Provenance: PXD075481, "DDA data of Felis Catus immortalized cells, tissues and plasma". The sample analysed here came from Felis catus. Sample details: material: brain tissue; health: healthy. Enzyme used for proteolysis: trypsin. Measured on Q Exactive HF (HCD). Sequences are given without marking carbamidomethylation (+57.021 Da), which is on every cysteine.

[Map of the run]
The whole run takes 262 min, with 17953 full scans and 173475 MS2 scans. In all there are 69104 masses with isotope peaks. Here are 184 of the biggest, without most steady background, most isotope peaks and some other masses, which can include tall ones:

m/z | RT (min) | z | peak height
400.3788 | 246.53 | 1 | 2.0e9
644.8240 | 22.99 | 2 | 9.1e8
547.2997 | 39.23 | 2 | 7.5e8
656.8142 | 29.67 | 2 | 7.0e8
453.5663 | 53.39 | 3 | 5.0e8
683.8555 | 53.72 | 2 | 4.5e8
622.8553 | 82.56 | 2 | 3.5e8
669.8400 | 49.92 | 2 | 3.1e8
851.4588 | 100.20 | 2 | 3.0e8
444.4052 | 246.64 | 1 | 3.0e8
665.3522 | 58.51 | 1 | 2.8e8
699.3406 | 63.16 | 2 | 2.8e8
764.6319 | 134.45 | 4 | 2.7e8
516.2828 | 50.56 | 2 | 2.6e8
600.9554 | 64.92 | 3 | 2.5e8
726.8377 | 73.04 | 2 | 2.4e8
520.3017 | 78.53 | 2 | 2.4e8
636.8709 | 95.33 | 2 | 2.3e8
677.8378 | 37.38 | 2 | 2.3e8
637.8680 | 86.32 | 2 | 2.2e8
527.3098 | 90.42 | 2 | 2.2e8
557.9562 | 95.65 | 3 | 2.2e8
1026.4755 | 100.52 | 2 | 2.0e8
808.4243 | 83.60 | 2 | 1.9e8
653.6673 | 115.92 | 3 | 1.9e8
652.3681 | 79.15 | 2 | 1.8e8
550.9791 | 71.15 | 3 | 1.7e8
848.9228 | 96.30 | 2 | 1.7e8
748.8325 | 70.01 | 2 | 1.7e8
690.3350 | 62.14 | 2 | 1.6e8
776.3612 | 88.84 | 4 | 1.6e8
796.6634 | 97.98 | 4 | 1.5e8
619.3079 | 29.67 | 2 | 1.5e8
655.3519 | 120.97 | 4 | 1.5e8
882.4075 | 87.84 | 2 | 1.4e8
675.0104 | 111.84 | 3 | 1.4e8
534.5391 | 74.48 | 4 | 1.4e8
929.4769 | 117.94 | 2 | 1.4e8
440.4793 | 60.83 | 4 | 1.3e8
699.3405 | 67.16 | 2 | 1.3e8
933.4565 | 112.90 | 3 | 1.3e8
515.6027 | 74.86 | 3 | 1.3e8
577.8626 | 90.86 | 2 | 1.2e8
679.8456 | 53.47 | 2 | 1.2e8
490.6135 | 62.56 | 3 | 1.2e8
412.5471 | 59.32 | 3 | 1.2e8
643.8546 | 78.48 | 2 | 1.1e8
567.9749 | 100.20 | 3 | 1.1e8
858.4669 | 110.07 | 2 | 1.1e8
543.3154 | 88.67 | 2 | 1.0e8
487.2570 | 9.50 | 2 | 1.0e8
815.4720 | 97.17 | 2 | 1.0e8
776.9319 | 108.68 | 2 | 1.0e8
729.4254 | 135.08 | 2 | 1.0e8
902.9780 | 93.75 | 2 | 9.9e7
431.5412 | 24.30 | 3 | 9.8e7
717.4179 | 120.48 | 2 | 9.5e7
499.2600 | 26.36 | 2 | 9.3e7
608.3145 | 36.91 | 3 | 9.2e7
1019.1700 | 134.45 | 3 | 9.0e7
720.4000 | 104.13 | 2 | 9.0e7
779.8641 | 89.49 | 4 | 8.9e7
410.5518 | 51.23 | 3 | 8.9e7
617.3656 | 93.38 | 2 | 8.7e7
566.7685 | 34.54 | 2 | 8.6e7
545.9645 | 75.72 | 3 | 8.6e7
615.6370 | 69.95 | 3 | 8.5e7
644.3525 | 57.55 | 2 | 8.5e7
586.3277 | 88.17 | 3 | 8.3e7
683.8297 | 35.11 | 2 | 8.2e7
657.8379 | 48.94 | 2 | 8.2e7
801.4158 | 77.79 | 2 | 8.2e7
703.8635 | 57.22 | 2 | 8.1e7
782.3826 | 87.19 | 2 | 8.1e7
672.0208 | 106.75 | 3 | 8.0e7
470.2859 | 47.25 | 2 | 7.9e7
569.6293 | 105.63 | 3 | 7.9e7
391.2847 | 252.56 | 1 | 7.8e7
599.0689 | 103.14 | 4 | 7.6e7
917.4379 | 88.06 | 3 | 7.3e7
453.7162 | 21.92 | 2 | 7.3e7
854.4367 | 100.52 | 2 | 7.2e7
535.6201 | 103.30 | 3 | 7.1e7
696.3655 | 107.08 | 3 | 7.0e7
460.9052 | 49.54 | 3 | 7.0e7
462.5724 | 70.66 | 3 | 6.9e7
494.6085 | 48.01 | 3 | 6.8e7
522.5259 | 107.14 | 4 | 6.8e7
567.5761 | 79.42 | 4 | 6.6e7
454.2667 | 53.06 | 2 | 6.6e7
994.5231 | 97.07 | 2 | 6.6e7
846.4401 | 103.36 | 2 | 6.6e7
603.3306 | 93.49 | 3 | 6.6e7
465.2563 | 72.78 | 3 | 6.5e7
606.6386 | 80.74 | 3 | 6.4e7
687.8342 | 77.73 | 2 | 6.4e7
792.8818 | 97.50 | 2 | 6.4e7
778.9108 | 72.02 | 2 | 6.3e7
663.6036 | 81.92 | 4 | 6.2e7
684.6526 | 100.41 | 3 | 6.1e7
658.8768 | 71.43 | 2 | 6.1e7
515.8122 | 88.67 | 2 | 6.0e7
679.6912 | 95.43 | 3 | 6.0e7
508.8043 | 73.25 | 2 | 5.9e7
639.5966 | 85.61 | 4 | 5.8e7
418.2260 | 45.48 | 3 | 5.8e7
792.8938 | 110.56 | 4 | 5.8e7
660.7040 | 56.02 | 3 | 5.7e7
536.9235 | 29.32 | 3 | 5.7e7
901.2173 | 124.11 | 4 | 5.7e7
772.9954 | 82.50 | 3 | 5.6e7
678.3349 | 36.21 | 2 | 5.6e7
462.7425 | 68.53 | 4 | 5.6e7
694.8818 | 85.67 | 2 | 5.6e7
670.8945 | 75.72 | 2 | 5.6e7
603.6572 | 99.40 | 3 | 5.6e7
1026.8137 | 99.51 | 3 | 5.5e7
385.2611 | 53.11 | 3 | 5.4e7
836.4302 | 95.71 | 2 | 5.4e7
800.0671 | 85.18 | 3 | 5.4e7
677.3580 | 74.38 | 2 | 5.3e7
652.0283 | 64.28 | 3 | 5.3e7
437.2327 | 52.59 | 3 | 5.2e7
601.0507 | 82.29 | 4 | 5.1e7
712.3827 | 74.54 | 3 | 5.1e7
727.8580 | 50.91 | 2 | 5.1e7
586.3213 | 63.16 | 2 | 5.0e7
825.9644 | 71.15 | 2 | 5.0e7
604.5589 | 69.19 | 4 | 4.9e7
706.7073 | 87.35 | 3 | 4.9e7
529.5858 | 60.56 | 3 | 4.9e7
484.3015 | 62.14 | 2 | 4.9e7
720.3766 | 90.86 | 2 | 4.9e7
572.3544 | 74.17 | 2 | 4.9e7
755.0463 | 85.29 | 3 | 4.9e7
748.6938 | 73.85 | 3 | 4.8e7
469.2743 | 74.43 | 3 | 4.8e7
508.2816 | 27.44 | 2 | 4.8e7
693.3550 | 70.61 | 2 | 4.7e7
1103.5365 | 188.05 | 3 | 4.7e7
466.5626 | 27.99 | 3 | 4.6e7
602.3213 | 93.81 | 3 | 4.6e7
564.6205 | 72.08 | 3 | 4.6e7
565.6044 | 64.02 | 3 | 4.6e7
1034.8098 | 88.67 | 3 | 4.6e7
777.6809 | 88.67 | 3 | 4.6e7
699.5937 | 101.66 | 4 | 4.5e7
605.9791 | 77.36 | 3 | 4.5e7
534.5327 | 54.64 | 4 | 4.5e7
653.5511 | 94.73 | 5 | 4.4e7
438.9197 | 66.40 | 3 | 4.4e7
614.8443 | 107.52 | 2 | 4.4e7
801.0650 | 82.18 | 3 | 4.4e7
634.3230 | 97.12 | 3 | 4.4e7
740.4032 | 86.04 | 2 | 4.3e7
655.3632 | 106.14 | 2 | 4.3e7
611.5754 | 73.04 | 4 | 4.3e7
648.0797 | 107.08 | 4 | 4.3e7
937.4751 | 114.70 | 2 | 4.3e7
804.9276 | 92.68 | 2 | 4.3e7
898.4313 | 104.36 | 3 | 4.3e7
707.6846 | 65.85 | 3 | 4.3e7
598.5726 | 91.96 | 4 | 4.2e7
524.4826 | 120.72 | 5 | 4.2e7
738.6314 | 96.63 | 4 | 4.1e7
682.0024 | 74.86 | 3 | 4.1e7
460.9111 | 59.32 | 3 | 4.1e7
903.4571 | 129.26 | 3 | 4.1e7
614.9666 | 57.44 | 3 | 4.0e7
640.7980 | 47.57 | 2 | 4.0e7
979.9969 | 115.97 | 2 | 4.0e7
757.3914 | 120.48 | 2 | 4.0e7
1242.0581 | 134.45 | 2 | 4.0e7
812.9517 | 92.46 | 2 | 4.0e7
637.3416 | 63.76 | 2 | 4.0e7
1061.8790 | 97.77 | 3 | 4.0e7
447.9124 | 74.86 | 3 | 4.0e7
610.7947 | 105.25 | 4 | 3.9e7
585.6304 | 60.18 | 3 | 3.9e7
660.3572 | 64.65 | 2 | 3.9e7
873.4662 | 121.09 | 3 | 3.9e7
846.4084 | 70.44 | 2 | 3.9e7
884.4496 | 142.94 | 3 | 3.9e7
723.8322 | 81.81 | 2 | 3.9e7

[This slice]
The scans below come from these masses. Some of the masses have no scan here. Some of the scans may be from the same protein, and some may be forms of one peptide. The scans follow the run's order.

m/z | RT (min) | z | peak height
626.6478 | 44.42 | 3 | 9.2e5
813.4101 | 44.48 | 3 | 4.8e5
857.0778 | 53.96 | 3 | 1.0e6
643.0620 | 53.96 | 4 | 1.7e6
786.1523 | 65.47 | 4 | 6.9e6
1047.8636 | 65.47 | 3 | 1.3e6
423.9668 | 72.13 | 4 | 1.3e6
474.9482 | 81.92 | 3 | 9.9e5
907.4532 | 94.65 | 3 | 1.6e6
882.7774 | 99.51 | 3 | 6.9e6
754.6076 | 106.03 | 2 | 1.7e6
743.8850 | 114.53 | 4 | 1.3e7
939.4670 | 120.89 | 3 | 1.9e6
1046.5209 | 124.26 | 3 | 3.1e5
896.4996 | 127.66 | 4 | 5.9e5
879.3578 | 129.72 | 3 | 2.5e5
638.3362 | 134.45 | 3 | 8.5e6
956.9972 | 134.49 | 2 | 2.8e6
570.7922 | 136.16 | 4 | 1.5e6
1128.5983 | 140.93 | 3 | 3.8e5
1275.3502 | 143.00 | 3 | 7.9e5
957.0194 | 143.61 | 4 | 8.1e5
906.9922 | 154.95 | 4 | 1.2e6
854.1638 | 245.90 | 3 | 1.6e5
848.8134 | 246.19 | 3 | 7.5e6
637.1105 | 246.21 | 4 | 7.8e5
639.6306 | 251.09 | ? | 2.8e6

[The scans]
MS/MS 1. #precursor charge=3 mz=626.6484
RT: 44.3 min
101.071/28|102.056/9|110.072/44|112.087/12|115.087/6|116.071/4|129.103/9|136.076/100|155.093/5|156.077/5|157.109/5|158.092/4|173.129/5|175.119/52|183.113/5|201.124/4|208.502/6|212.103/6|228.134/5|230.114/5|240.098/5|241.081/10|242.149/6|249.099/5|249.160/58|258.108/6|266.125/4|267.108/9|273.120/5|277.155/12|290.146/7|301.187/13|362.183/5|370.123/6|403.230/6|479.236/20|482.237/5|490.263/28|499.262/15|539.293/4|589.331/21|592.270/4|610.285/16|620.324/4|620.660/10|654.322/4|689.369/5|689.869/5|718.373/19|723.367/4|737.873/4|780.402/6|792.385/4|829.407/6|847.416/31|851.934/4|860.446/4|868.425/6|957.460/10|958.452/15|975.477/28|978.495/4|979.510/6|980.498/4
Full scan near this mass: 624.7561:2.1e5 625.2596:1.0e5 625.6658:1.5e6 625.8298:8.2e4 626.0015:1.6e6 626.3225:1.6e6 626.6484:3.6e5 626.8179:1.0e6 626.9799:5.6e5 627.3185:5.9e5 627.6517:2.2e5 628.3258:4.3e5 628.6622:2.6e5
Interpreted peaks:
m/z 301.187: y3
m/z 539.293: y5
m/z 654.322: y6
m/z 868.425: y8
m/z 267.108: b2
m/z 610.285: b5
m/z 723.367: b6
m/z 362.183: b6(2+)
m/z 129.103: y1-H2O
m/z 249.099: b2-H2O
m/z 592.270: b5-H2O
m/z 792.385: b7-H2O
m/z 102.056: imm(E)
m/z 110.072: imm(H)
Candidate: HELTEISTVDVDTHPGK
Estimated confidence: probable, 90%
From: AHNAK nucleoprotein (AHNAK, A0ABI8ARF9)
Probably mixed in: YLQEEVSIDR, 2+, precursor 626.32. Ions: y1 175.119, b2 277.155, y2 290.146, y3 403.230, y4 490.263, y5 589.331, y6 718.373, y7 847.416, y8 975.477

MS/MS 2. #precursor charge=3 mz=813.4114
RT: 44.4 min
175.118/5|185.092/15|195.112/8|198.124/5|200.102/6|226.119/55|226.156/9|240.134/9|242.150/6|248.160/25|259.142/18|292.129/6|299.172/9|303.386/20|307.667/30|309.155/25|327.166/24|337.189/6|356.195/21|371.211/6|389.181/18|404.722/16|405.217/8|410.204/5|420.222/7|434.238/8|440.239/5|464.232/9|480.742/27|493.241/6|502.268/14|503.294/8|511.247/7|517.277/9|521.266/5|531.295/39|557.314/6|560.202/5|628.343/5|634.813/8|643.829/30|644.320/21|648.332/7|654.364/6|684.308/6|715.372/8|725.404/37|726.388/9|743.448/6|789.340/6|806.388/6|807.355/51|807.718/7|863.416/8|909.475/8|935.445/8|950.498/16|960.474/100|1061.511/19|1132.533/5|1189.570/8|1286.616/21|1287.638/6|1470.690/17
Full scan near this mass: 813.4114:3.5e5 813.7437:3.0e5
Interpreted peaks:
m/z 248.160: y2
m/z 464.232: y4
m/z 807.355: y7
m/z 935.445: y8
m/z 684.308: y12(2+)
m/z 226.156: b2
m/z 195.112: b3(2+)
m/z 517.277: b4
m/z 259.142: b4(2+)
m/z 743.448: b6
m/z 1287.638: b11
m/z 644.320: b11(2+)
m/z 789.340: y7-H2O
m/z 371.211: b3-H2O
m/z 807.718: prec-NH3(3+)
m/z 389.181: PYQ internal
m/z 502.268: PYQL internal
m/z 560.202: PMDSE internal
Candidate: KPYQLIAQESESEKPMDSETK
Estimated confidence: confident, 99%
From: Amino acid transporter (SLC1A3, A0ABI7ZFM2)

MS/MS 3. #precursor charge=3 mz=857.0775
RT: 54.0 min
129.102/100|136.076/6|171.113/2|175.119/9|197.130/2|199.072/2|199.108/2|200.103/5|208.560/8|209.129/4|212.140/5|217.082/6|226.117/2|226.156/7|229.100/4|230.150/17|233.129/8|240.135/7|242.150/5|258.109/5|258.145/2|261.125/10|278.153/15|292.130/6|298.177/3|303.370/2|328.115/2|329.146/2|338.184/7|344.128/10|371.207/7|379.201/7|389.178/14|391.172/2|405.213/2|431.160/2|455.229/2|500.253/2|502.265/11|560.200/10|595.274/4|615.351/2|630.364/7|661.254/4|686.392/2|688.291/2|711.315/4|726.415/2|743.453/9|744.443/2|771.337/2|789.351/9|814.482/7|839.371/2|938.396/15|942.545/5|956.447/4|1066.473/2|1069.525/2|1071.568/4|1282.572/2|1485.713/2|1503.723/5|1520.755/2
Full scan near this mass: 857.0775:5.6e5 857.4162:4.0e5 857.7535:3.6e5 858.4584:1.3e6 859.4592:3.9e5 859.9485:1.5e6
Interpreted peaks:
m/z 278.153: y2
m/z 379.201: y3
m/z 595.274: y5
m/z 938.396: y8
m/z 1066.473: y9
m/z 1282.572: y11
m/z 226.156: b2
m/z 630.364: b5
m/z 743.453: b6
m/z 814.482: b7
m/z 942.545: b8
m/z 1071.568: b9
m/z 1503.723: b13
m/z 261.125: y2-NH3
m/z 209.129: b2-NH3
m/z 371.207: b3-H2O
m/z 500.253: b4-NH3
m/z 726.415: b6-NH3
m/z 1485.713: b13-H2O
m/z 329.146: AQE internal
m/z 344.128: PMD internal
m/z 389.178: PYQ internal
m/z 405.213: YQL internal
m/z 431.160: PMDS internal
m/z 502.265: PYQL internal
m/z 560.200: PMDSE internal
m/z 615.351: PYQLI internal
m/z 661.254: PMDSET internal
m/z 686.392: PYQLIA internal
m/z 136.076: imm(Y)
Candidate: KPYQLIAQESESEKPMDSETKM
Estimated confidence: confident, 99%
From: Amino acid transporter (SLC1A3, A0ABI7ZFM2)

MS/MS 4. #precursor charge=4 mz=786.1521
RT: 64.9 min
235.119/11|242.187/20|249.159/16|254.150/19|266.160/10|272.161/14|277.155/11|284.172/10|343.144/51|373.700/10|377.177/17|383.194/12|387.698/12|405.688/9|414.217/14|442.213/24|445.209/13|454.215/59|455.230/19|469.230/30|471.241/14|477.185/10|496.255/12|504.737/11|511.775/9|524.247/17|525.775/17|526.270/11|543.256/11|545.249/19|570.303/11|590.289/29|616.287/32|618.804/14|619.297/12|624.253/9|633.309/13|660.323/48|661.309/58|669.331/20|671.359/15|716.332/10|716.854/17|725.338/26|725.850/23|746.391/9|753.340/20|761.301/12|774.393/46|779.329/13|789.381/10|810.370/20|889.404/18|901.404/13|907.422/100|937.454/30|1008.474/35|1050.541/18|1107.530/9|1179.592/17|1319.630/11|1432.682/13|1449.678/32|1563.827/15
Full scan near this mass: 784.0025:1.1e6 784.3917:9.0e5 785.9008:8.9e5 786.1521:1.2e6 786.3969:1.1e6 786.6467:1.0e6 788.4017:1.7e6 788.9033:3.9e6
Interpreted peaks:
m/z 284.172: y2
m/z 545.249: y4
m/z 616.287: y5
m/z 753.340: y6
m/z 377.177: y6(2+)
m/z 810.370: y7
m/z 405.688: y7(2+)
m/z 907.422: y8
m/z 454.215: y8(2+)
m/z 1008.474: y9
m/z 504.737: y9(2+)
m/z 1107.530: y10
m/z 1449.678: y13
m/z 725.338: y13(2+)
m/z 789.381: y14(2+)
m/z 272.161: b3
m/z 524.247: b5
m/z 661.309: b6
m/z 774.393: b7
m/z 387.698: b7(2+)
m/z 937.454: b8
m/z 469.230: b8(2+)
m/z 1050.541: b9
m/z 525.775: b9(2+)
m/z 1179.592: b10
m/z 590.289: b10(2+)
m/z 618.804: b11(2+)
m/z 669.331: b12(2+)
m/z 1563.827: b14
m/z 266.160: y2-H2O
m/z 889.404: y8-H2O
m/z 445.209: y8-H2O(2+)
m/z 716.332: y13-H2O(2+)
m/z 254.150: b3-H2O
m/z 1319.630: b12-H2O
m/z 660.323: b12-H2O(2+)
m/z 496.255: a5
m/z 633.309: a6
m/z 746.391: a7
m/z 242.187: LK internal
m/z 249.159: IY-CO internal
m/z 277.155: IY internal
m/z 343.144: PNM internal
m/z 414.217: HIY internal
m/z 442.213: PNMV internal
m/z 471.241: KPNM internal
m/z 477.185: SDHH internal
m/z 543.256: PNMVT internal
m/z 624.253: PGHACT internal
Candidate: ALSDHHIYLEGTLLKPNMVTPGHACTHK at M+1
Estimated confidence: confident, 99%
From: Fructose-bisphosphate aldolase (ALDOA, A0ABI7ZTN8)

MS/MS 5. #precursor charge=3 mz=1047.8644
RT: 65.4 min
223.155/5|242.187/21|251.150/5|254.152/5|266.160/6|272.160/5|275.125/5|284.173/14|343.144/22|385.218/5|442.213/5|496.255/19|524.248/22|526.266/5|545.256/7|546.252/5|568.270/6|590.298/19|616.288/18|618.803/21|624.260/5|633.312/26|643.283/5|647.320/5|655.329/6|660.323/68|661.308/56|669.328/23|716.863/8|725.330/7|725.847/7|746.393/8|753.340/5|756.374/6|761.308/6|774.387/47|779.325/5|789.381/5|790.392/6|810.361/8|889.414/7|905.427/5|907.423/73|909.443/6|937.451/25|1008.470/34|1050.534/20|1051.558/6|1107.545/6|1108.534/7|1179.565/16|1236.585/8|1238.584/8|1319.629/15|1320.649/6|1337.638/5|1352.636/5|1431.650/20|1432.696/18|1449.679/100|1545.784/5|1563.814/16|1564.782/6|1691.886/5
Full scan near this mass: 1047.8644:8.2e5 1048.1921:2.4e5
Interpreted peaks:
m/z 284.173: y2
m/z 385.218: y3
m/z 545.256: y4
m/z 616.288: y5
m/z 753.340: y6
m/z 810.361: y7
m/z 907.423: y8
m/z 1008.470: y9
m/z 1107.545: y10
m/z 1238.584: y11
m/z 1352.636: y12
m/z 1449.679: y13
m/z 725.330: y13(2+)
m/z 789.381: y14(2+)
m/z 272.160: b3
m/z 524.248: b5
m/z 661.308: b6
m/z 774.387: b7
m/z 937.451: b8
m/z 1050.534: b9
m/z 1179.565: b10
m/z 590.298: b10(2+)
m/z 1236.585: b11
m/z 618.803: b11(2+)
m/z 1337.638: b12
m/z 669.328: b12(2+)
m/z 1563.814: b14
m/z 1691.886: b15
m/z 266.160: y2-H2O
m/z 889.414: y8-H2O
m/z 1431.650: y13-H2O
m/z 254.152: b3-H2O
m/z 643.283: b6-H2O
m/z 756.374: b7-H2O
m/z 1319.629: b12-H2O
m/z 660.323: b12-H2O(2+)
m/z 1432.696: b13-H2O
m/z 716.863: b13-H2O(2+)
m/z 1545.784: b14-H2O
m/z 633.312: a6
m/z 746.393: a7
m/z 223.155: HI-CO internal
m/z 242.187: LK internal
m/z 251.150: HI internal
m/z 275.125: HH internal
m/z 343.144: PNM internal
m/z 442.213: PNMV internal
Candidate: ALSDHHIYLEGTLLKPNMVTPGHACTHK at M+1
Estimated confidence: confident, 99%
From: Fructose-bisphosphate aldolase (ALDOA, A0ABI7ZTN8)

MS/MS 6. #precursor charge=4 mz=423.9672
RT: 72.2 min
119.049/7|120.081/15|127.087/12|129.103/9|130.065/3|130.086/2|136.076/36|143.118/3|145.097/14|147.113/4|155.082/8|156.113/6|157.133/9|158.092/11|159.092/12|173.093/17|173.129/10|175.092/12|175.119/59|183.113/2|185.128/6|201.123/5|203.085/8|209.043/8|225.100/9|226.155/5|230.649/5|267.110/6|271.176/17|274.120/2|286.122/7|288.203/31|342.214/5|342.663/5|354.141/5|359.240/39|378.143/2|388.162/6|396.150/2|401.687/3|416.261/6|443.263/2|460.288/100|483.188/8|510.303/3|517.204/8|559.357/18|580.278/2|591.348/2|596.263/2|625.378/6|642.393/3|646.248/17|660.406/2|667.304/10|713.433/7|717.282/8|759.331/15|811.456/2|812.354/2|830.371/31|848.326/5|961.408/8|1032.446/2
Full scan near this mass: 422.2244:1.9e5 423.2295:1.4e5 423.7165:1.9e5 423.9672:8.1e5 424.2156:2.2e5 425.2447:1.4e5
Interpreted peaks:
m/z 175.119: y1
m/z 288.203: y2
m/z 359.240: y3
m/z 460.288: y4
m/z 230.649: y4(2+)
m/z 559.357: y5
m/z 660.406: y6
m/z 388.162: b3
m/z 517.204: b4
m/z 646.248: b5
m/z 759.331: b6
m/z 830.371: b7
m/z 961.408: b8
m/z 1032.446: b9
m/z 667.304: b12(2+)
m/z 158.092: y1-NH3
m/z 271.176: y2-NH3
m/z 342.214: y3-NH3
m/z 443.263: y4-NH3
m/z 642.393: y6-H2O
m/z 713.433: y7-H2O
m/z 812.354: b7-H2O
m/z 145.097: AT-CO internal
m/z 155.082: AT-H2O internal
m/z 157.133: IA-CO internal
m/z 173.093: AT internal
m/z 173.129: TV-CO internal
m/z 175.092: AM-CO internal
m/z 183.113: TV-H2O internal
m/z 185.128: IA internal
m/z 201.123: TV internal
m/z 203.085: AM internal
m/z 225.100: SH internal
m/z 267.110: HE internal
m/z 274.120: AMA internal
m/z 354.141: SHE internal
m/z 378.143: HEE-H2O internal
m/z 396.150: HEE internal
m/z 136.076: imm(Y)
Candidate: YSHEEIAMATVTALR at M+1
Estimated confidence: confident, 99%
From: Fructose-bisphosphate aldolase (ALDOA, A0ABI7ZTN8)

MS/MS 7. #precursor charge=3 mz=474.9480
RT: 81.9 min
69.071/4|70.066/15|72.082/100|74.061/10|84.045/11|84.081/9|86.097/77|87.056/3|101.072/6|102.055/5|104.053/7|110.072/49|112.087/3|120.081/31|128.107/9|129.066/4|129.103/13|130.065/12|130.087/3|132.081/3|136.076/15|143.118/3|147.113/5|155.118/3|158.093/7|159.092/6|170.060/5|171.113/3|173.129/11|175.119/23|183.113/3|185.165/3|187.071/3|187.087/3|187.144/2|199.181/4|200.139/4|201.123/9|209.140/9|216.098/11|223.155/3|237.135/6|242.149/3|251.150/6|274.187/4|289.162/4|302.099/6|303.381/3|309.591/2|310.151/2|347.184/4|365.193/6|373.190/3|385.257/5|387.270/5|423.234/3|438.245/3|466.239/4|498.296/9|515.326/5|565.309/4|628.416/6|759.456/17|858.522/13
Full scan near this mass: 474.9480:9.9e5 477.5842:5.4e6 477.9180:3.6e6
Interpreted peaks:
m/z 175.119: y1
m/z 274.187: y2
m/z 387.270: y3
m/z 515.326: y4
m/z 628.416: y5
m/z 759.456: y6
m/z 858.522: y7
m/z 498.296: y8(2+)
m/z 201.123: b2
m/z 565.309: b5
m/z 158.093: y1-NH3
m/z 183.113: b2-H2O
m/z 173.129: a2
m/z 209.140: HV-CO internal
m/z 216.098: TN internal
m/z 223.155: LH-CO internal
m/z 237.135: HV internal
m/z 242.149: LQ internal
m/z 251.150: LH internal
m/z 365.193: NLH internal
m/z 373.190: MLQ internal
m/z 466.239: TNLH internal
m/z 72.082: imm(V)
m/z 74.061: imm(T)
m/z 84.045: imm(Q-NH3)
m/z 86.097: imm(L/I)
m/z 87.056: imm(N)
m/z 101.072: imm(Q)
m/z 104.053: imm(M)
m/z 110.072: imm(H)
m/z 112.087: imm(R-NH3)
Candidate: VTNLHVMLQLVR
Estimated confidence: confident, 99%
From: General vesicular transport factor p115 (USO1, A0ABI7X9N0)

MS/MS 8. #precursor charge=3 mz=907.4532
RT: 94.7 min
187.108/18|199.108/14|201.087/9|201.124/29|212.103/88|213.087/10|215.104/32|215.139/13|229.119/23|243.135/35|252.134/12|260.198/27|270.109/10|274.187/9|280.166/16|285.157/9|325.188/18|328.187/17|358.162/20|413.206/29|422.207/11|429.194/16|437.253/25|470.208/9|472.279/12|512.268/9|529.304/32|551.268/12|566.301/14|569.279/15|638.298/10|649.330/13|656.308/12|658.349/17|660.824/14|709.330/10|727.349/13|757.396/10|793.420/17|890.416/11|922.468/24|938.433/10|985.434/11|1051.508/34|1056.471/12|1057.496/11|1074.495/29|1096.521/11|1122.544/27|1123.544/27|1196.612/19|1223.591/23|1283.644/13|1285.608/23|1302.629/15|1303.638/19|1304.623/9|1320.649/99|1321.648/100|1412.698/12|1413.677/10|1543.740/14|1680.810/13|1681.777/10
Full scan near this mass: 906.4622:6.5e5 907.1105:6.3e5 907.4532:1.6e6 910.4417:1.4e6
Interpreted peaks:
m/z 260.198: y2
m/z 472.279: y4
m/z 529.304: y5
m/z 658.349: y6
m/z 757.396: y7
m/z 1196.612: y11
m/z 1283.644: y12
m/z 1412.698: y13
m/z 1543.740: y14
m/z 1680.810: y15
m/z 890.416: y16(2+)
m/z 1096.521: y20(2+)
m/z 215.104: b2
m/z 328.187: b3
m/z 512.268: y5-NH3
m/z 1123.544: y21-NH3(2+)
m/z 922.468: b9-H2O
m/z 187.108: a2
m/z 270.109: GPD internal
m/z 358.162: DLE internal
m/z 413.206: PSLD internal
m/z 649.330: PSLDVH internal
Candidate: VDLEAPSLDVHMESPDINVEGPDIK at M+1
Estimated confidence: confident, 99%
From: AHNAK nucleoprotein (AHNAK, A0ABI8ARF9)

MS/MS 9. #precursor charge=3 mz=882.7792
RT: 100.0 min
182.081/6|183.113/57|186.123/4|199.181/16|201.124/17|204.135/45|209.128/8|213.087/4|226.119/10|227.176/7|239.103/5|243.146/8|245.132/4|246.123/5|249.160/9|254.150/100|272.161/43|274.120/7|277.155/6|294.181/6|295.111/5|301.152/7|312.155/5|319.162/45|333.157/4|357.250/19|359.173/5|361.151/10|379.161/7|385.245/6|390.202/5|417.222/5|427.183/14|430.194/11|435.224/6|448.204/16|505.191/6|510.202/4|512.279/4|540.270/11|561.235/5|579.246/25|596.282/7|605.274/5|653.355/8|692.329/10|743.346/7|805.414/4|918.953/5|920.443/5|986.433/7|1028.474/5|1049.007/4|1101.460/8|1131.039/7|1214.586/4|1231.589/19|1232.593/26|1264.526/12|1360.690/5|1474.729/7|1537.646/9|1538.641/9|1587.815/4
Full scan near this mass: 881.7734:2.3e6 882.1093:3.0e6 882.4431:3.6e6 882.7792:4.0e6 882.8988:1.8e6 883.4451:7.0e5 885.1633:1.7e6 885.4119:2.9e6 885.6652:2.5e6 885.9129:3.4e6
Interpreted peaks:
m/z 204.135: y2
m/z 319.162: y3
m/z 448.204: y4
m/z 692.329: y6
m/z 805.414: b7
m/z 186.123: y2-H2O
m/z 301.152: y3-H2O
m/z 430.194: y4-H2O
Candidate: SHRHSLSLMLQ[Deamidated]LPFFTGMLEDGK at M+1
Estimated confidence: unlikely, 30%
Competing matches: SHRHSLSLMLQLPFFTGMLEDGK at M+2 (unlikely, 25%)
From: peptidylprolyl isomerase (A0ABI8AG21), if the peptide is right

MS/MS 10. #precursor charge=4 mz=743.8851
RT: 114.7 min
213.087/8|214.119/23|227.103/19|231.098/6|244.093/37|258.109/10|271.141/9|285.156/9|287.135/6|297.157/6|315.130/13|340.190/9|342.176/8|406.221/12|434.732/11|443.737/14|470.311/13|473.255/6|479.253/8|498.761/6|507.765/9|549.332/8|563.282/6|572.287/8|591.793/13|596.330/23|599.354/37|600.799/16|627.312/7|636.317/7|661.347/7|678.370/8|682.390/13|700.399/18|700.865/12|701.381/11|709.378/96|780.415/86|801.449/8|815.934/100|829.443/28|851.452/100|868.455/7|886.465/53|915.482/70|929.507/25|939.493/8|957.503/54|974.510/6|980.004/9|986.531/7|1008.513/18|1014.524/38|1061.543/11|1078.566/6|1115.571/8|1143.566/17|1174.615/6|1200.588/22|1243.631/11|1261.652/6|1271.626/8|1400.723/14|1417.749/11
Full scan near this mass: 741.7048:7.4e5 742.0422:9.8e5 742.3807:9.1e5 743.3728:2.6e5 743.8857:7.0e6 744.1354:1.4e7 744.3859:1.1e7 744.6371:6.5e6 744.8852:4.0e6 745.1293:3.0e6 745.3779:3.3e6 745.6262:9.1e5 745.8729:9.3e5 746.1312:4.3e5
Interpreted peaks:
m/z 549.332: y4
m/z 678.370: y5
m/z 1078.566: y9
m/z 596.330: y10(2+)
m/z 1417.749: y12
m/z 709.378: y12(2+)
m/z 473.255: y12(3+)
m/z 780.415: y14(2+)
m/z 815.934: y15(2+)
m/z 851.452: y16(2+)
m/z 915.482: y18(2+)
m/z 980.004: y19(2+)
m/z 1008.513: y20(2+)
m/z 470.311: b4
m/z 599.354: b5
m/z 700.399: b6
m/z 829.443: b7
m/z 886.465: b8
m/z 443.737: b8(2+)
m/z 957.503: b9
m/z 479.253: b9(2+)
m/z 1014.524: b10
m/z 507.765: b10(2+)
m/z 1143.566: b11
m/z 572.287: b11(2+)
m/z 1200.588: b12
m/z 600.799: b12(2+)
m/z 1271.626: b13
m/z 636.317: b13(2+)
m/z 661.347: y5-NH3
m/z 974.510: y8-NH3
m/z 1061.543: y9-NH3
m/z 1174.615: y10-NH3
m/z 1400.723: y12-NH3
m/z 700.865: y12-NH3(2+)
m/z 682.390: b6-H2O
m/z 406.221: b7-H2O(2+)
m/z 868.455: b8-H2O
m/z 434.732: b8-H2O(2+)
m/z 939.493: b9-H2O
m/z 498.761: b10-H2O(2+)
m/z 563.282: b11-H2O(2+)
m/z 591.793: b12-H2O(2+)
m/z 627.312: b13-H2O(2+)
m/z 801.449: a7
m/z 929.507: a9
m/z 986.531: a10
m/z 1115.571: a11
m/z 1243.631: a13
m/z 213.087: ET-H2O internal
m/z 214.119: AAA internal
m/z 227.103: PE internal
m/z 231.098: ET internal
m/z 244.093: GEG internal
m/z 258.109: EGA internal
m/z 271.141: GAAA internal
m/z 285.156: AAAA internal
m/z 315.130: EGAG internal
m/z 340.190: PEL internal
Candidate: RLSLETEGAGEGAAAAAPELSALEEAFRR
Estimated confidence: confident, 99%
From: Tubulin polymerization promoting protein (TPPP, A0ABI7VPM0)

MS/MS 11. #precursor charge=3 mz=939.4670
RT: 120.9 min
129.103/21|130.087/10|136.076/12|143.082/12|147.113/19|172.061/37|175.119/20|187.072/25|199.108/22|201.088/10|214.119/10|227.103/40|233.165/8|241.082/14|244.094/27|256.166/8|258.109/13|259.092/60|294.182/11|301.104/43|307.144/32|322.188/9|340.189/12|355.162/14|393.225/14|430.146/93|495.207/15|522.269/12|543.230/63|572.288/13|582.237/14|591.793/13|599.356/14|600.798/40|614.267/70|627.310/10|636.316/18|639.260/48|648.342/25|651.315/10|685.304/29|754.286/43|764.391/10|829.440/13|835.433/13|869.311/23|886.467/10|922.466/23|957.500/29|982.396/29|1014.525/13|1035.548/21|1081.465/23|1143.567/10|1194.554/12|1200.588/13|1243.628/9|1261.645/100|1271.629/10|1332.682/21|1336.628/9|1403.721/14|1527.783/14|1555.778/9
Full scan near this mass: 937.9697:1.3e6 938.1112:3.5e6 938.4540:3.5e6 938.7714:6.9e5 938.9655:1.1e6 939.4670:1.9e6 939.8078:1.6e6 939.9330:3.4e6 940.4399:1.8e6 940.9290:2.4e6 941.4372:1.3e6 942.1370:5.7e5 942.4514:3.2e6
Relative to scan 10, the neutral mass is about 156.13 Da lighter. The peaks in common include that scan's b9, b10, b11, b11(2+), b12, b12(2+), b13 and b13(2+). Moved by the same mass: scan 10's y12 to 1261.645 (y11 here).
Interpreted peaks:
m/z 175.119: y1
m/z 322.188: y2
m/z 393.225: y3
m/z 522.269: y4
m/z 651.315: y5
m/z 764.391: y6
m/z 835.433: y7
m/z 922.466: y8
m/z 1035.548: y9
m/z 1261.645: y11
m/z 1332.682: y12
m/z 1403.721: y13
m/z 599.356: b5
m/z 829.440: b7
m/z 886.467: b8
m/z 957.500: b9
m/z 1014.525: b10
m/z 1143.567: b11
m/z 572.288: b11(2+)
m/z 1200.588: b12
m/z 600.798: b12(2+)
m/z 1271.629: b13
m/z 636.316: b13(2+)
m/z 1555.778: b17
m/z 1243.628: y11-H2O
m/z 1527.783: y15-H2O
m/z 591.793: b12-H2O(2+)
m/z 627.310: b13-H2O(2+)
m/z 214.119: AAA internal
m/z 244.094: GEG internal
m/z 258.109: EGA internal
m/z 340.189: PEL internal
Candidate: RLSLETEGAGEGAAAAAPELSALEEAFR
Estimated confidence: confident, 99%
From: Tubulin polymerization promoting protein (TPPP, A0ABI7VPM0)

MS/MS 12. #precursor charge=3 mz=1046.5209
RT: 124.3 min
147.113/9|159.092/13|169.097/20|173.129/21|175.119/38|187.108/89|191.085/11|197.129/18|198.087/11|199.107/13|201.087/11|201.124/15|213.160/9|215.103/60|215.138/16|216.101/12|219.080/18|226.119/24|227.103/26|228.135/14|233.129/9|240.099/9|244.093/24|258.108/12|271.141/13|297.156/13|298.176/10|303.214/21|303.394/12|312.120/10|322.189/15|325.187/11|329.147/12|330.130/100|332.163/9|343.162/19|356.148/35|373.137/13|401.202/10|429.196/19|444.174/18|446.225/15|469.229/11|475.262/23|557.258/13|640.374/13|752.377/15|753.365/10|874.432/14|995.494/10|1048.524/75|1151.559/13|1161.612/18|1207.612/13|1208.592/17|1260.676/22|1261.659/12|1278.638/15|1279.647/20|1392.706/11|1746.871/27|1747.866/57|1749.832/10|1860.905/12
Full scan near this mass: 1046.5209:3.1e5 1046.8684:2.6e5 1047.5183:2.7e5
Interpreted peaks:
m/z 175.119: y1
m/z 322.189: y2
m/z 226.119: y3(2+)
m/z 752.377: y6
m/z 1048.524: y9
m/z 1161.612: y10
m/z 1260.676: y11
m/z 216.101: b3
m/z 198.087: b3-H2O
m/z 1278.638: b25-H2O(2+)
Candidate: GTGMIGYFGHSLGQEQTIVLPAQGMIEFR
Estimated confidence: probable, 90%
From: Purine rich element binding protein G (PURG, A0ABI7YVT0)

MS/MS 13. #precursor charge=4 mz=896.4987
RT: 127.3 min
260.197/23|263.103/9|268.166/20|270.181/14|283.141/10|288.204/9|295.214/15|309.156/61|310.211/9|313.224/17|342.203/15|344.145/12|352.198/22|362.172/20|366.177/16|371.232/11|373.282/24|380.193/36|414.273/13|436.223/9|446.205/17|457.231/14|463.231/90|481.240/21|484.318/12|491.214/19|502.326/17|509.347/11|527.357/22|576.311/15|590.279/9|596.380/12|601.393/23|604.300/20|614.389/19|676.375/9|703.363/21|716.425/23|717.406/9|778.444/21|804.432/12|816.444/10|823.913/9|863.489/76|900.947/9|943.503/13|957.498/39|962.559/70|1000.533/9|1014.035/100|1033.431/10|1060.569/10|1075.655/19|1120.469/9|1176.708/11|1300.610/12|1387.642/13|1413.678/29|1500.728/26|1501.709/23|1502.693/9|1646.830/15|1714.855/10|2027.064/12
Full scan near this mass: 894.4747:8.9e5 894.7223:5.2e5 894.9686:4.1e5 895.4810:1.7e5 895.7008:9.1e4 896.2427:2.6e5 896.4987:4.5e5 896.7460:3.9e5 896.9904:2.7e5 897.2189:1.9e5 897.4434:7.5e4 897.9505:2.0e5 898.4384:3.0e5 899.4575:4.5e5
Interpreted peaks:
m/z 260.197: y2
m/z 373.282: y3
m/z 502.326: y4
m/z 601.393: y5
m/z 716.425: y6
m/z 863.489: y7
m/z 962.559: y8
m/z 778.444: y14(2+)
m/z 313.224: b3
m/z 414.273: b4
m/z 527.357: b5
m/z 614.389: b6
m/z 1060.569: b10
m/z 1646.830: b16
m/z 823.913: b16(2+)
m/z 900.947: b18(2+)
m/z 957.498: b19(2+)
m/z 2027.064: b20
m/z 1014.035: b20(2+)
m/z 484.318: y4-H2O
m/z 295.214: b3-H2O
m/z 509.347: b5-H2O
m/z 596.380: b6-H2O
m/z 263.103: FD internal
m/z 268.166: PGI internal
m/z 283.141: PNA internal
m/z 309.156: PPN internal
m/z 342.203: VEL internal
m/z 344.145: DVE internal
m/z 362.172: VFD internal
m/z 380.193: PPNA internal
m/z 457.231: DVEL internal
m/z 481.240: PPNAT internal
m/z 491.214: FDVE internal
Candidate: AKLTISPDYAYGATGHPGIIPPNATLVFDVELLK at M+1
Estimated confidence: confident, 98%
From: peptidylprolyl isomerase (A0ABI8AG21)

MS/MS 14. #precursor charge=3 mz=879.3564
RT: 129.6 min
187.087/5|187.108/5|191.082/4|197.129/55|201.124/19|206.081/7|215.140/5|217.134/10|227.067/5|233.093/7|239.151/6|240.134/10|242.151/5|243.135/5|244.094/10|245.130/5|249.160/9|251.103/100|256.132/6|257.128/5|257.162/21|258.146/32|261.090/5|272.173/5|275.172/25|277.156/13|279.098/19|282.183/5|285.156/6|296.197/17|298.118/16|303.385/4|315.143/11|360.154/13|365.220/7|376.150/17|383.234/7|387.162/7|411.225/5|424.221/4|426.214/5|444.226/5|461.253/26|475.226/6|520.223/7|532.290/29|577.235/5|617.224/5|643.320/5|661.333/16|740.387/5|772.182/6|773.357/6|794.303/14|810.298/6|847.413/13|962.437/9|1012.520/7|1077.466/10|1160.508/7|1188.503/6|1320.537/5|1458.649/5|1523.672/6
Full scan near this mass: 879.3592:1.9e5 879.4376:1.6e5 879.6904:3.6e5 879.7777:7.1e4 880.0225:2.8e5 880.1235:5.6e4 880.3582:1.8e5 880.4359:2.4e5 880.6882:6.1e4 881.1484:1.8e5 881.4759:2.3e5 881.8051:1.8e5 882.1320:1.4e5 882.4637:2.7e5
Interpreted peaks: no ion series assigned
Candidate: not identified

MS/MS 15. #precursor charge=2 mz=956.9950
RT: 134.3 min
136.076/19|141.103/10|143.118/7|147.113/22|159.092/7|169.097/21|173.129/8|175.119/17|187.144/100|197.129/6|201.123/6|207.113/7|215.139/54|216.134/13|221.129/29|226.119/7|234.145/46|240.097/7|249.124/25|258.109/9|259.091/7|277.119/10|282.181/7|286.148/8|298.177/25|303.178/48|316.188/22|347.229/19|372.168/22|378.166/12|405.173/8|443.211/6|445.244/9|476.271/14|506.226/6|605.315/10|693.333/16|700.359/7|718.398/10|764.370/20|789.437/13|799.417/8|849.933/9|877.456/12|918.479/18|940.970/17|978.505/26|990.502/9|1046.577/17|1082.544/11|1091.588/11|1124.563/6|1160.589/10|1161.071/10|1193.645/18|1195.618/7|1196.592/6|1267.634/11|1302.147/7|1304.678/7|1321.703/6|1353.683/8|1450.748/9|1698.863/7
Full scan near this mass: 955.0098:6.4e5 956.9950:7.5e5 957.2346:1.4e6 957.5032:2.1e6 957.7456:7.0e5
Interpreted peaks:
m/z 147.113: y1
m/z 234.145: y2
m/z 347.229: y3
m/z 476.271: y4
m/z 605.315: y5
m/z 718.398: y6
m/z 789.437: y7
m/z 918.479: y8
m/z 1046.577: y9
m/z 1193.645: y10
m/z 1321.703: y11
m/z 1450.748: y12
m/z 799.417: y13(2+)
m/z 1698.863: y14
m/z 849.933: y14(2+)
m/z 215.139: b2
m/z 316.188: b3
m/z 1124.563: b9
m/z 216.134: y2-H2O
m/z 1304.678: y11-NH3
m/z 197.129: b2-H2O
m/z 298.177: b3-H2O
m/z 445.244: b4-H2O
m/z 187.144: a2
m/z 173.129: LS-CO internal
m/z 201.123: LS internal
m/z 221.129: TF-CO internal
m/z 240.097: EQ-H2O internal
m/z 249.124: TF internal
m/z 258.109: EQ internal
m/z 259.091: EE internal
m/z 277.119: FE internal
m/z 378.166: TFE internal
m/z 443.211: EALE internal
m/z 506.226: TFEQ internal
Candidate: TITFEQFKEALEELSK
Estimated confidence: confident, 99%
From: Tubulin polymerization promoting protein (TPPP, A0ABI7VPM0)

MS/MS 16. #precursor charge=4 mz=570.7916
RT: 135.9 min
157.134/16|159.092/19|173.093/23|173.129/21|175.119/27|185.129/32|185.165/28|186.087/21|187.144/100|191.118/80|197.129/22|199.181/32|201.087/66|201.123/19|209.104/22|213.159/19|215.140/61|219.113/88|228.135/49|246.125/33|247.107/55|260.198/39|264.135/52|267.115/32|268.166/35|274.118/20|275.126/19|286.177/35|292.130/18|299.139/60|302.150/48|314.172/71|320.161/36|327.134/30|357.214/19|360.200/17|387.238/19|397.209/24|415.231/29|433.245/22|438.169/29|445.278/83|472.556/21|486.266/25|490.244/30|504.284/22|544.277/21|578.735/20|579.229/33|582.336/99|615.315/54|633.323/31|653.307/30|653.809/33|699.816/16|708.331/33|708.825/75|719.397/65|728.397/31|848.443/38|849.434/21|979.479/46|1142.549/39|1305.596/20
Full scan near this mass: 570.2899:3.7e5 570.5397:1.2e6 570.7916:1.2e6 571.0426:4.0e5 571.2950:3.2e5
Interpreted peaks: no ion series assigned
Candidate: not identified

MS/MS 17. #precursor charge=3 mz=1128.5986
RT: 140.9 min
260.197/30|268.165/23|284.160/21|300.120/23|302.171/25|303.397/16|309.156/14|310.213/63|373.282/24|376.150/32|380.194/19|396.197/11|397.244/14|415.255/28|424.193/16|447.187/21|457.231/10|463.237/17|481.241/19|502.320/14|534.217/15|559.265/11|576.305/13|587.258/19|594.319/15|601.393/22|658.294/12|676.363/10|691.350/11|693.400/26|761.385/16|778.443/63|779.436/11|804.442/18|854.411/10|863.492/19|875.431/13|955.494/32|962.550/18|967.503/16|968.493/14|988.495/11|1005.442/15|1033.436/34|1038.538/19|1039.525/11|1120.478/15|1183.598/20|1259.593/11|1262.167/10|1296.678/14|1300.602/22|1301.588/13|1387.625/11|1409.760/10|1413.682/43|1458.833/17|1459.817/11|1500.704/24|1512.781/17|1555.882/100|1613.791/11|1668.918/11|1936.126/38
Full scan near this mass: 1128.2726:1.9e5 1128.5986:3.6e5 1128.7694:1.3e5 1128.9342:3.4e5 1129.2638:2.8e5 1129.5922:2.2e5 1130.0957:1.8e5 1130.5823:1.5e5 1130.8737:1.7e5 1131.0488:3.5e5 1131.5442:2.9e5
Interpreted peaks:
m/z 260.197: y2
m/z 373.282: y3
m/z 502.320: y4
m/z 601.393: y5
m/z 863.492: y7
m/z 962.550: y8
m/z 1458.833: y13
m/z 1555.882: y14
m/z 778.443: y14(2+)
m/z 1936.126: y18
m/z 415.255: b4
m/z 310.213: b3-H2O
m/z 397.244: b4-H2O
m/z 268.165: PGI internal
m/z 284.160: TIS-H2O internal
m/z 300.120: SPD internal
m/z 302.171: TIS internal
m/z 309.156: PPN internal
m/z 376.150: PDY internal
m/z 380.194: PPNA internal
m/z 447.187: PDYA internal
m/z 457.231: DVEL internal
m/z 481.241: PPNAT internal
Candidate: LTISPDYAYGATGHPGIIPPNATLVFDVELLK at M+1
Estimated confidence: possible, 40%
From: peptidylprolyl isomerase (A0ABI8AG21), if the peptide is right

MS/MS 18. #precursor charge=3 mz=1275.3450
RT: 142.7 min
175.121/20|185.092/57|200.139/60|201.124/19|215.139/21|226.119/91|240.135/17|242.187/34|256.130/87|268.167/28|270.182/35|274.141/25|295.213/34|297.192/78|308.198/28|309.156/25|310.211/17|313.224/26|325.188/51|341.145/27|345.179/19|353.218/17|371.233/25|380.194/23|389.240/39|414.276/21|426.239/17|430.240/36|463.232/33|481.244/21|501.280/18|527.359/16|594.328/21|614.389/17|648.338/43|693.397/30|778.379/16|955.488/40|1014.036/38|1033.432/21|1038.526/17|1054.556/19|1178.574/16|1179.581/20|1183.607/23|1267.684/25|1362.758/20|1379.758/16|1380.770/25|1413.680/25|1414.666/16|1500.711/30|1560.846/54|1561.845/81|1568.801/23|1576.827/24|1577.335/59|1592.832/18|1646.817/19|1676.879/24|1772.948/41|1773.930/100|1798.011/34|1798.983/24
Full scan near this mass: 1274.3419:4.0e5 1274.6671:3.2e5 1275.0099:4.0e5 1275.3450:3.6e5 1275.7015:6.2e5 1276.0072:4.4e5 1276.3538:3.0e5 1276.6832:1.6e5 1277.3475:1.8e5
Interpreted peaks:
m/z 389.240: y3
m/z 1798.011: y16
m/z 200.139: b2
m/z 313.224: b3
m/z 414.276: b4
m/z 527.359: b5
m/z 614.389: b6
m/z 1646.817: b16
m/z 1014.036: b20(2+)
m/z 371.233: y3-H2O
m/z 594.328: y10-NH3(2+)
m/z 295.213: b3-H2O
m/z 268.167: PGI internal
m/z 308.198: IPP internal
m/z 309.156: PPN internal
m/z 380.194: PPNA internal
m/z 481.244: PPNAT internal
Candidate: AKLTISPDYAYGATGHPGIIPPNATLVFDVELLKLE
Estimated confidence: possible, 60%
From: peptidylprolyl isomerase (A0ABI8AG21), if the peptide is right

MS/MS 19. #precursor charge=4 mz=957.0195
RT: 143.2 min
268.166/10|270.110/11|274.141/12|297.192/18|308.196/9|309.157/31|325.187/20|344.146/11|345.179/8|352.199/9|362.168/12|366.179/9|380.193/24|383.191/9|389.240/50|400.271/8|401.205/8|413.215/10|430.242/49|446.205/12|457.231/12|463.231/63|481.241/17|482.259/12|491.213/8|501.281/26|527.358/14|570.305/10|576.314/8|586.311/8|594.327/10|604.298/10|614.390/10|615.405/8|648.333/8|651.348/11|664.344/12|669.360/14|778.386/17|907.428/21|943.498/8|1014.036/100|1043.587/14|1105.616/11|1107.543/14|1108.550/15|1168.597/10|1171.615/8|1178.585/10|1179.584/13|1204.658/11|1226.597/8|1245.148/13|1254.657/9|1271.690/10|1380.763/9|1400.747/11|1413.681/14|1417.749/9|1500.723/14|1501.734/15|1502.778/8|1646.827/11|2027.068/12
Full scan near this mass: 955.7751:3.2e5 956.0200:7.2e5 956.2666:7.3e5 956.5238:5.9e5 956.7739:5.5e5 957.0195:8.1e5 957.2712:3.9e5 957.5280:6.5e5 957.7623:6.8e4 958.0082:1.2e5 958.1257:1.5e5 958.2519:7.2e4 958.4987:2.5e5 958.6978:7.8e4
Interpreted peaks:
m/z 389.240: y3
m/z 615.405: y5
m/z 1105.616: y9
m/z 1171.615: y33(3+)
m/z 527.358: b5
m/z 614.390: b6
m/z 1646.827: b16
m/z 2027.068: b20
m/z 1014.036: b20(2+)
m/z 1168.597: b23(2+)
m/z 1254.657: b25(2+)
m/z 594.327: y10-NH3(2+)
m/z 268.166: PGI internal
m/z 308.196: IPP internal
m/z 344.146: DVE internal
m/z 401.205: N[Deamidated]ATL internal
m/z 457.231: DVEL internal
m/z 491.213: FDVE internal
Candidate: AKLTISPDYAYGATGHPGIIPPN[Deamidated]ATLVFDVELLKLE
Estimated confidence: possible, 60%
Competing matches: AKLTISPDYAYGATGHPGIIPPNATLVFDVELLKLE at M+1 (unlikely, 25%)
From: peptidylprolyl isomerase (A0ABI8AG21)

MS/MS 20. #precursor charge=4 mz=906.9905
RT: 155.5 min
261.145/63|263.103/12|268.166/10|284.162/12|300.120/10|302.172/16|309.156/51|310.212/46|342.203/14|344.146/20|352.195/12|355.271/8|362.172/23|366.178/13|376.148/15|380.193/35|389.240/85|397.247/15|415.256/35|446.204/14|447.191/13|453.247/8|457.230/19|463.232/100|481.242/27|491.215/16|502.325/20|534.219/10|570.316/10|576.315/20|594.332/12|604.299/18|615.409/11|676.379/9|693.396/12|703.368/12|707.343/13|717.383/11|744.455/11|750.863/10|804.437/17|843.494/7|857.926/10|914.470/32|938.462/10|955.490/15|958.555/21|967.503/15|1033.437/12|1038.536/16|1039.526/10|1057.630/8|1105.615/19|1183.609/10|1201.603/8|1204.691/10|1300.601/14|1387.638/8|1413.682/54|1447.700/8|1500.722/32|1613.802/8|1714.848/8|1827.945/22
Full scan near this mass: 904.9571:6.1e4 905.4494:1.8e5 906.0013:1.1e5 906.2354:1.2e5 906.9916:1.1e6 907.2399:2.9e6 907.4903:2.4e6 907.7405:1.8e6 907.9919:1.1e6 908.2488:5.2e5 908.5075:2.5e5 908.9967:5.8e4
Interpreted peaks:
m/z 261.145: y2
m/z 389.240: y3
m/z 502.325: y4
m/z 615.409: y5
m/z 744.455: y6
m/z 958.555: y8
m/z 1105.615: y9
m/z 1204.691: y10
m/z 415.256: b4
m/z 1447.700: b14
m/z 1714.848: b17
m/z 857.926: b17(2+)
m/z 1827.945: b18
m/z 914.470: b18(2+)
m/z 594.332: y10-NH3(2+)
m/z 310.212: b3-H2O
m/z 397.247: b4-H2O
m/z 268.166: PGI internal
m/z 284.162: TIS-H2O internal
m/z 300.120: SPD internal
m/z 302.172: TIS internal
m/z 309.156: PPN internal
m/z 342.203: VEL internal
m/z 344.146: DVE internal
m/z 355.271: LLK internal
m/z 362.172: VFD internal
m/z 380.193: PPNA internal
m/z 447.191: PDYA internal
m/z 457.230: DVEL internal
m/z 481.242: PPNAT internal
m/z 491.215: FDVE internal
Candidate: LTISPDYAYGATGHPGIIPPNATLVFDVELLKLE
Estimated confidence: probable, 90%
From: peptidylprolyl isomerase (A0ABI8AG21)

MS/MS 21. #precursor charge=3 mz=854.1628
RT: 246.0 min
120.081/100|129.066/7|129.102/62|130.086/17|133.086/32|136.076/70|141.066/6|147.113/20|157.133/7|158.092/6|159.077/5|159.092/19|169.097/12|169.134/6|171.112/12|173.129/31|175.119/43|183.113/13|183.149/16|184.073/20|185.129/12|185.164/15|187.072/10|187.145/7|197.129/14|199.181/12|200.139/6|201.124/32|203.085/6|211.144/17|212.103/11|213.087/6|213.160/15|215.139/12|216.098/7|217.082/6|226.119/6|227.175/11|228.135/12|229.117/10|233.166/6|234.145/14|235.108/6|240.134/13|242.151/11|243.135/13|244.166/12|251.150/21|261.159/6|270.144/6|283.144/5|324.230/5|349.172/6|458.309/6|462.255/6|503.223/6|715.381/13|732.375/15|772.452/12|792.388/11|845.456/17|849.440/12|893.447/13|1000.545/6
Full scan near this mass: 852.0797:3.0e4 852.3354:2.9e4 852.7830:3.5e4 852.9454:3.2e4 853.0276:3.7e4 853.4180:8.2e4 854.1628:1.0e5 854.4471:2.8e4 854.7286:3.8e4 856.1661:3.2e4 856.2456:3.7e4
Interpreted peaks:
m/z 147.113: y1
m/z 234.145: y2
m/z 349.172: y3
m/z 462.255: y4
m/z 792.388: y8
m/z 893.447: y9
m/z 732.375: b6
m/z 845.456: b7
m/z 129.102: y1-H2O
m/z 130.086: y1-NH3
Candidate: MLQM[Oxidation]LVLPLIISSLVTGMAALDSK
Estimated confidence: probable, 85%
Competing matches: M[Oxidation]LQMLVLPLIISSLVTGMAALDSK (unlikely, 5%)
From: Amino acid transporter (SLC1A3, A0ABI7ZFM2)

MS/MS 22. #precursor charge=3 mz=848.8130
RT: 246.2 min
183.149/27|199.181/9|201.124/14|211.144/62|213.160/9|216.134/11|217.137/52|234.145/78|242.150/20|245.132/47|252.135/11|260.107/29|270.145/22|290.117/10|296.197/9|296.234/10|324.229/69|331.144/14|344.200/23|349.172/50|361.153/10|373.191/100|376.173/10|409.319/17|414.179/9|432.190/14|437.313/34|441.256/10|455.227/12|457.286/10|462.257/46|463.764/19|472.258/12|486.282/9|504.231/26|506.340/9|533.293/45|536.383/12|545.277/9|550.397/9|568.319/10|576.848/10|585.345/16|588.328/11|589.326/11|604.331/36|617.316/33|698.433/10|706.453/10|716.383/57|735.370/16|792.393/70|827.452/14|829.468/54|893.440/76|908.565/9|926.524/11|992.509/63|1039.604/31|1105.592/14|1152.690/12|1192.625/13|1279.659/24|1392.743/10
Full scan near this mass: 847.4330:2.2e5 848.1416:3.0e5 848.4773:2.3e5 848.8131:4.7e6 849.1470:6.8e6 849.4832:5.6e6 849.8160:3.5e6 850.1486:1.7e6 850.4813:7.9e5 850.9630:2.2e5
Relative to scan 21, the neutral mass is about 16.05 Da lighter. Recurring here: scan 21's y2, y3, y4, y8 and y9.
Interpreted peaks:
m/z 234.145: y2
m/z 349.172: y3
m/z 462.257: y4
m/z 533.293: y5
m/z 604.331: y6
m/z 735.370: y7
m/z 792.393: y8
m/z 893.440: y9
m/z 992.509: y10
m/z 1105.592: y11
m/z 1192.625: y12
m/z 1279.659: y13
m/z 1392.743: y14
m/z 245.132: b2
m/z 373.191: b3
m/z 504.231: b4
m/z 617.316: b5
m/z 716.383: b6
m/z 829.468: b7
m/z 926.524: b8
m/z 1039.604: b9
m/z 1152.690: b10
m/z 216.134: y2-H2O
m/z 217.137: a2
m/z 183.149: LP-CO internal
m/z 201.124: IS internal
m/z 211.144: LP internal
m/z 213.160: LV internal
m/z 242.150: LQ internal
m/z 260.107: QM internal
m/z 290.117: TGM internal
m/z 324.229: LPL internal
m/z 331.144: GMAA internal
m/z 344.200: MLV internal
m/z 361.153: TGMA internal
m/z 437.313: LPLI internal
m/z 457.286: MLVL internal
m/z 472.258: QMLV internal
Candidate: MLQMLVLPLIISSLVTGMAALDSK
Estimated confidence: confident, 99%
From: Amino acid transporter (SLC1A3, A0ABI7ZFM2)

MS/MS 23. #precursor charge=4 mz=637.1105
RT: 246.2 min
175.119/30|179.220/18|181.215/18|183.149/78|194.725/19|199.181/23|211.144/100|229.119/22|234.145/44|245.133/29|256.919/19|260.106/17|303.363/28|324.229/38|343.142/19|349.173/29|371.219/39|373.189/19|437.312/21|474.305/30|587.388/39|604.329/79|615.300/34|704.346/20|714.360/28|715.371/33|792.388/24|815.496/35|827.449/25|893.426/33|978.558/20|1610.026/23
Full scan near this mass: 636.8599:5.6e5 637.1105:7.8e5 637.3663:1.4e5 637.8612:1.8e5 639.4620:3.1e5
Interpreted peaks:
m/z 234.145: y2
m/z 349.173: y3
m/z 604.329: y6
m/z 792.388: y8
m/z 893.426: y9
m/z 245.133: b2
m/z 373.189: b3
m/z 260.106: GMA internal
m/z 324.229: LPL internal
m/z 437.312: LPLI internal
Candidate: MLQMLVLPLIISSLVTGMAALDSK at M+1
Estimated confidence: probable, 90%
From: Amino acid transporter (SLC1A3, A0ABI7ZFM2)

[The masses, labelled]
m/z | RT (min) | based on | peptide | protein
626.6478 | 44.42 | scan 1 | HELTEISTVDVDTHPGK | AHNAK
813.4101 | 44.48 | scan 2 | KPYQLIAQESESEKPMDSETK | SLC1A3
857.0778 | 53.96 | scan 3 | KPYQLIAQESESEKPMDSETKM | SLC1A3
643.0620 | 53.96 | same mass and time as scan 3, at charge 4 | KPYQLIAQESESEKPMDSETKM | SLC1A3
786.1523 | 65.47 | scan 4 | ALSDHHIYLEGTLLKPNMVTPGHACTHK at M+1 | ALDOA
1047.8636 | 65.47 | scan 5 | ALSDHHIYLEGTLLKPNMVTPGHACTHK at M+1 | ALDOA
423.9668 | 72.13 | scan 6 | YSHEEIAMATVTALR at M+1 | ALDOA
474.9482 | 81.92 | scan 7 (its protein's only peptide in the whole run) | VTNLHVMLQLVR | USO1 (rests on one peptide)
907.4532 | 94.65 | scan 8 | VDLEAPSLDVHMESPDINVEGPDIK at M+1 | AHNAK
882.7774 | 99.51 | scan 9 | SHRHSLSLMLQ[Deamidated]LPFFTGMLEDGK at M+1 (only a guess) | peptidylprolyl isomerase (A0ABI8AG21), if the peptide is right
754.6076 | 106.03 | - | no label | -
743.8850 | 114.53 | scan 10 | RLSLETEGAGEGAAAAAPELSALEEAFRR | TPPP
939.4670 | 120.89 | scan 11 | RLSLETEGAGEGAAAAAPELSALEEAFR | TPPP
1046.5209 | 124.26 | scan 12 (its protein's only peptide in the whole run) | GTGMIGYFGHSLGQEQTIVLPAQGMIEFR | PURG (rests on one peptide)
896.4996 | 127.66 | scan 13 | AKLTISPDYAYGATGHPGIIPPNATLVFDVELLK at M+1 | peptidylprolyl isomerase (A0ABI8AG21)
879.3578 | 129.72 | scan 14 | no label | -
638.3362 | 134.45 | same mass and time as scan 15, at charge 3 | TITFEQFKEALEELSK | TPPP
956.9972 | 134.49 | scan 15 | TITFEQFKEALEELSK | TPPP
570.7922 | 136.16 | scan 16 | no label | -
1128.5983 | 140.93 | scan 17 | LTISPDYAYGATGHPGIIPPNATLVFDVELLK at M+1 (only a guess) | peptidylprolyl isomerase (A0ABI8AG21), if the peptide is right
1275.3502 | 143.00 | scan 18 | AKLTISPDYAYGATGHPGIIPPNATLVFDVELLKLE (uncertain) | peptidylprolyl isomerase (A0ABI8AG21), if the peptide is right
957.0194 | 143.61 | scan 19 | AKLTISPDYAYGATGHPGIIPPN[Deamidated]ATLVFDVELLKLE (uncertain) | peptidylprolyl isomerase (A0ABI8AG21)
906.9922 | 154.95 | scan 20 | LTISPDYAYGATGHPGIIPPNATLVFDVELLKLE | peptidylprolyl isomerase (A0ABI8AG21)
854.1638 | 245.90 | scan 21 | MLQM[Oxidation]LVLPLIISSLVTGMAALDSK (site uncertain) | SLC1A3
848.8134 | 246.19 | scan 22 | MLQMLVLPLIISSLVTGMAALDSK | SLC1A3
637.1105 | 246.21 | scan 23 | MLQMLVLPLIISSLVTGMAALDSK at M+1 | SLC1A3
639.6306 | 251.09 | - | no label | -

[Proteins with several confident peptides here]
- Scans 1 and 8: 2 peptides of AHNAK nucleoprotein (AHNAK, A0ABI8ARF9). These scans cover residues 111-127 and 4858-4882 of its 5784 residues.
- Scans 2, 3, 21, 22 and 23: 3 peptides of Amino acid transporter (SLC1A3, A0ABI7ZFM2). These scans cover residues 91-114 and 521-542 of its 542 residues.
- Scans 4, 5 and 6: 2 peptides of Fructose-bisphosphate aldolase (ALDOA, A0ABI7ZTN8). These scans cover residues 295-337 of its 443 residues.
- Scans 10, 11 and 15: 3 peptides of Tubulin polymerization promoting protein (TPPP, A0ABI7VPM0). These scans cover residues 55-83 and 136-151 of its 245 residues.
- Scans 13, 19 and 20: 3 peptides of peptidylprolyl isomerase (A0ABI8AG21). These scans cover residues 224-259 of its 259 residues. Scans 9, 17 and 18 may belong here too.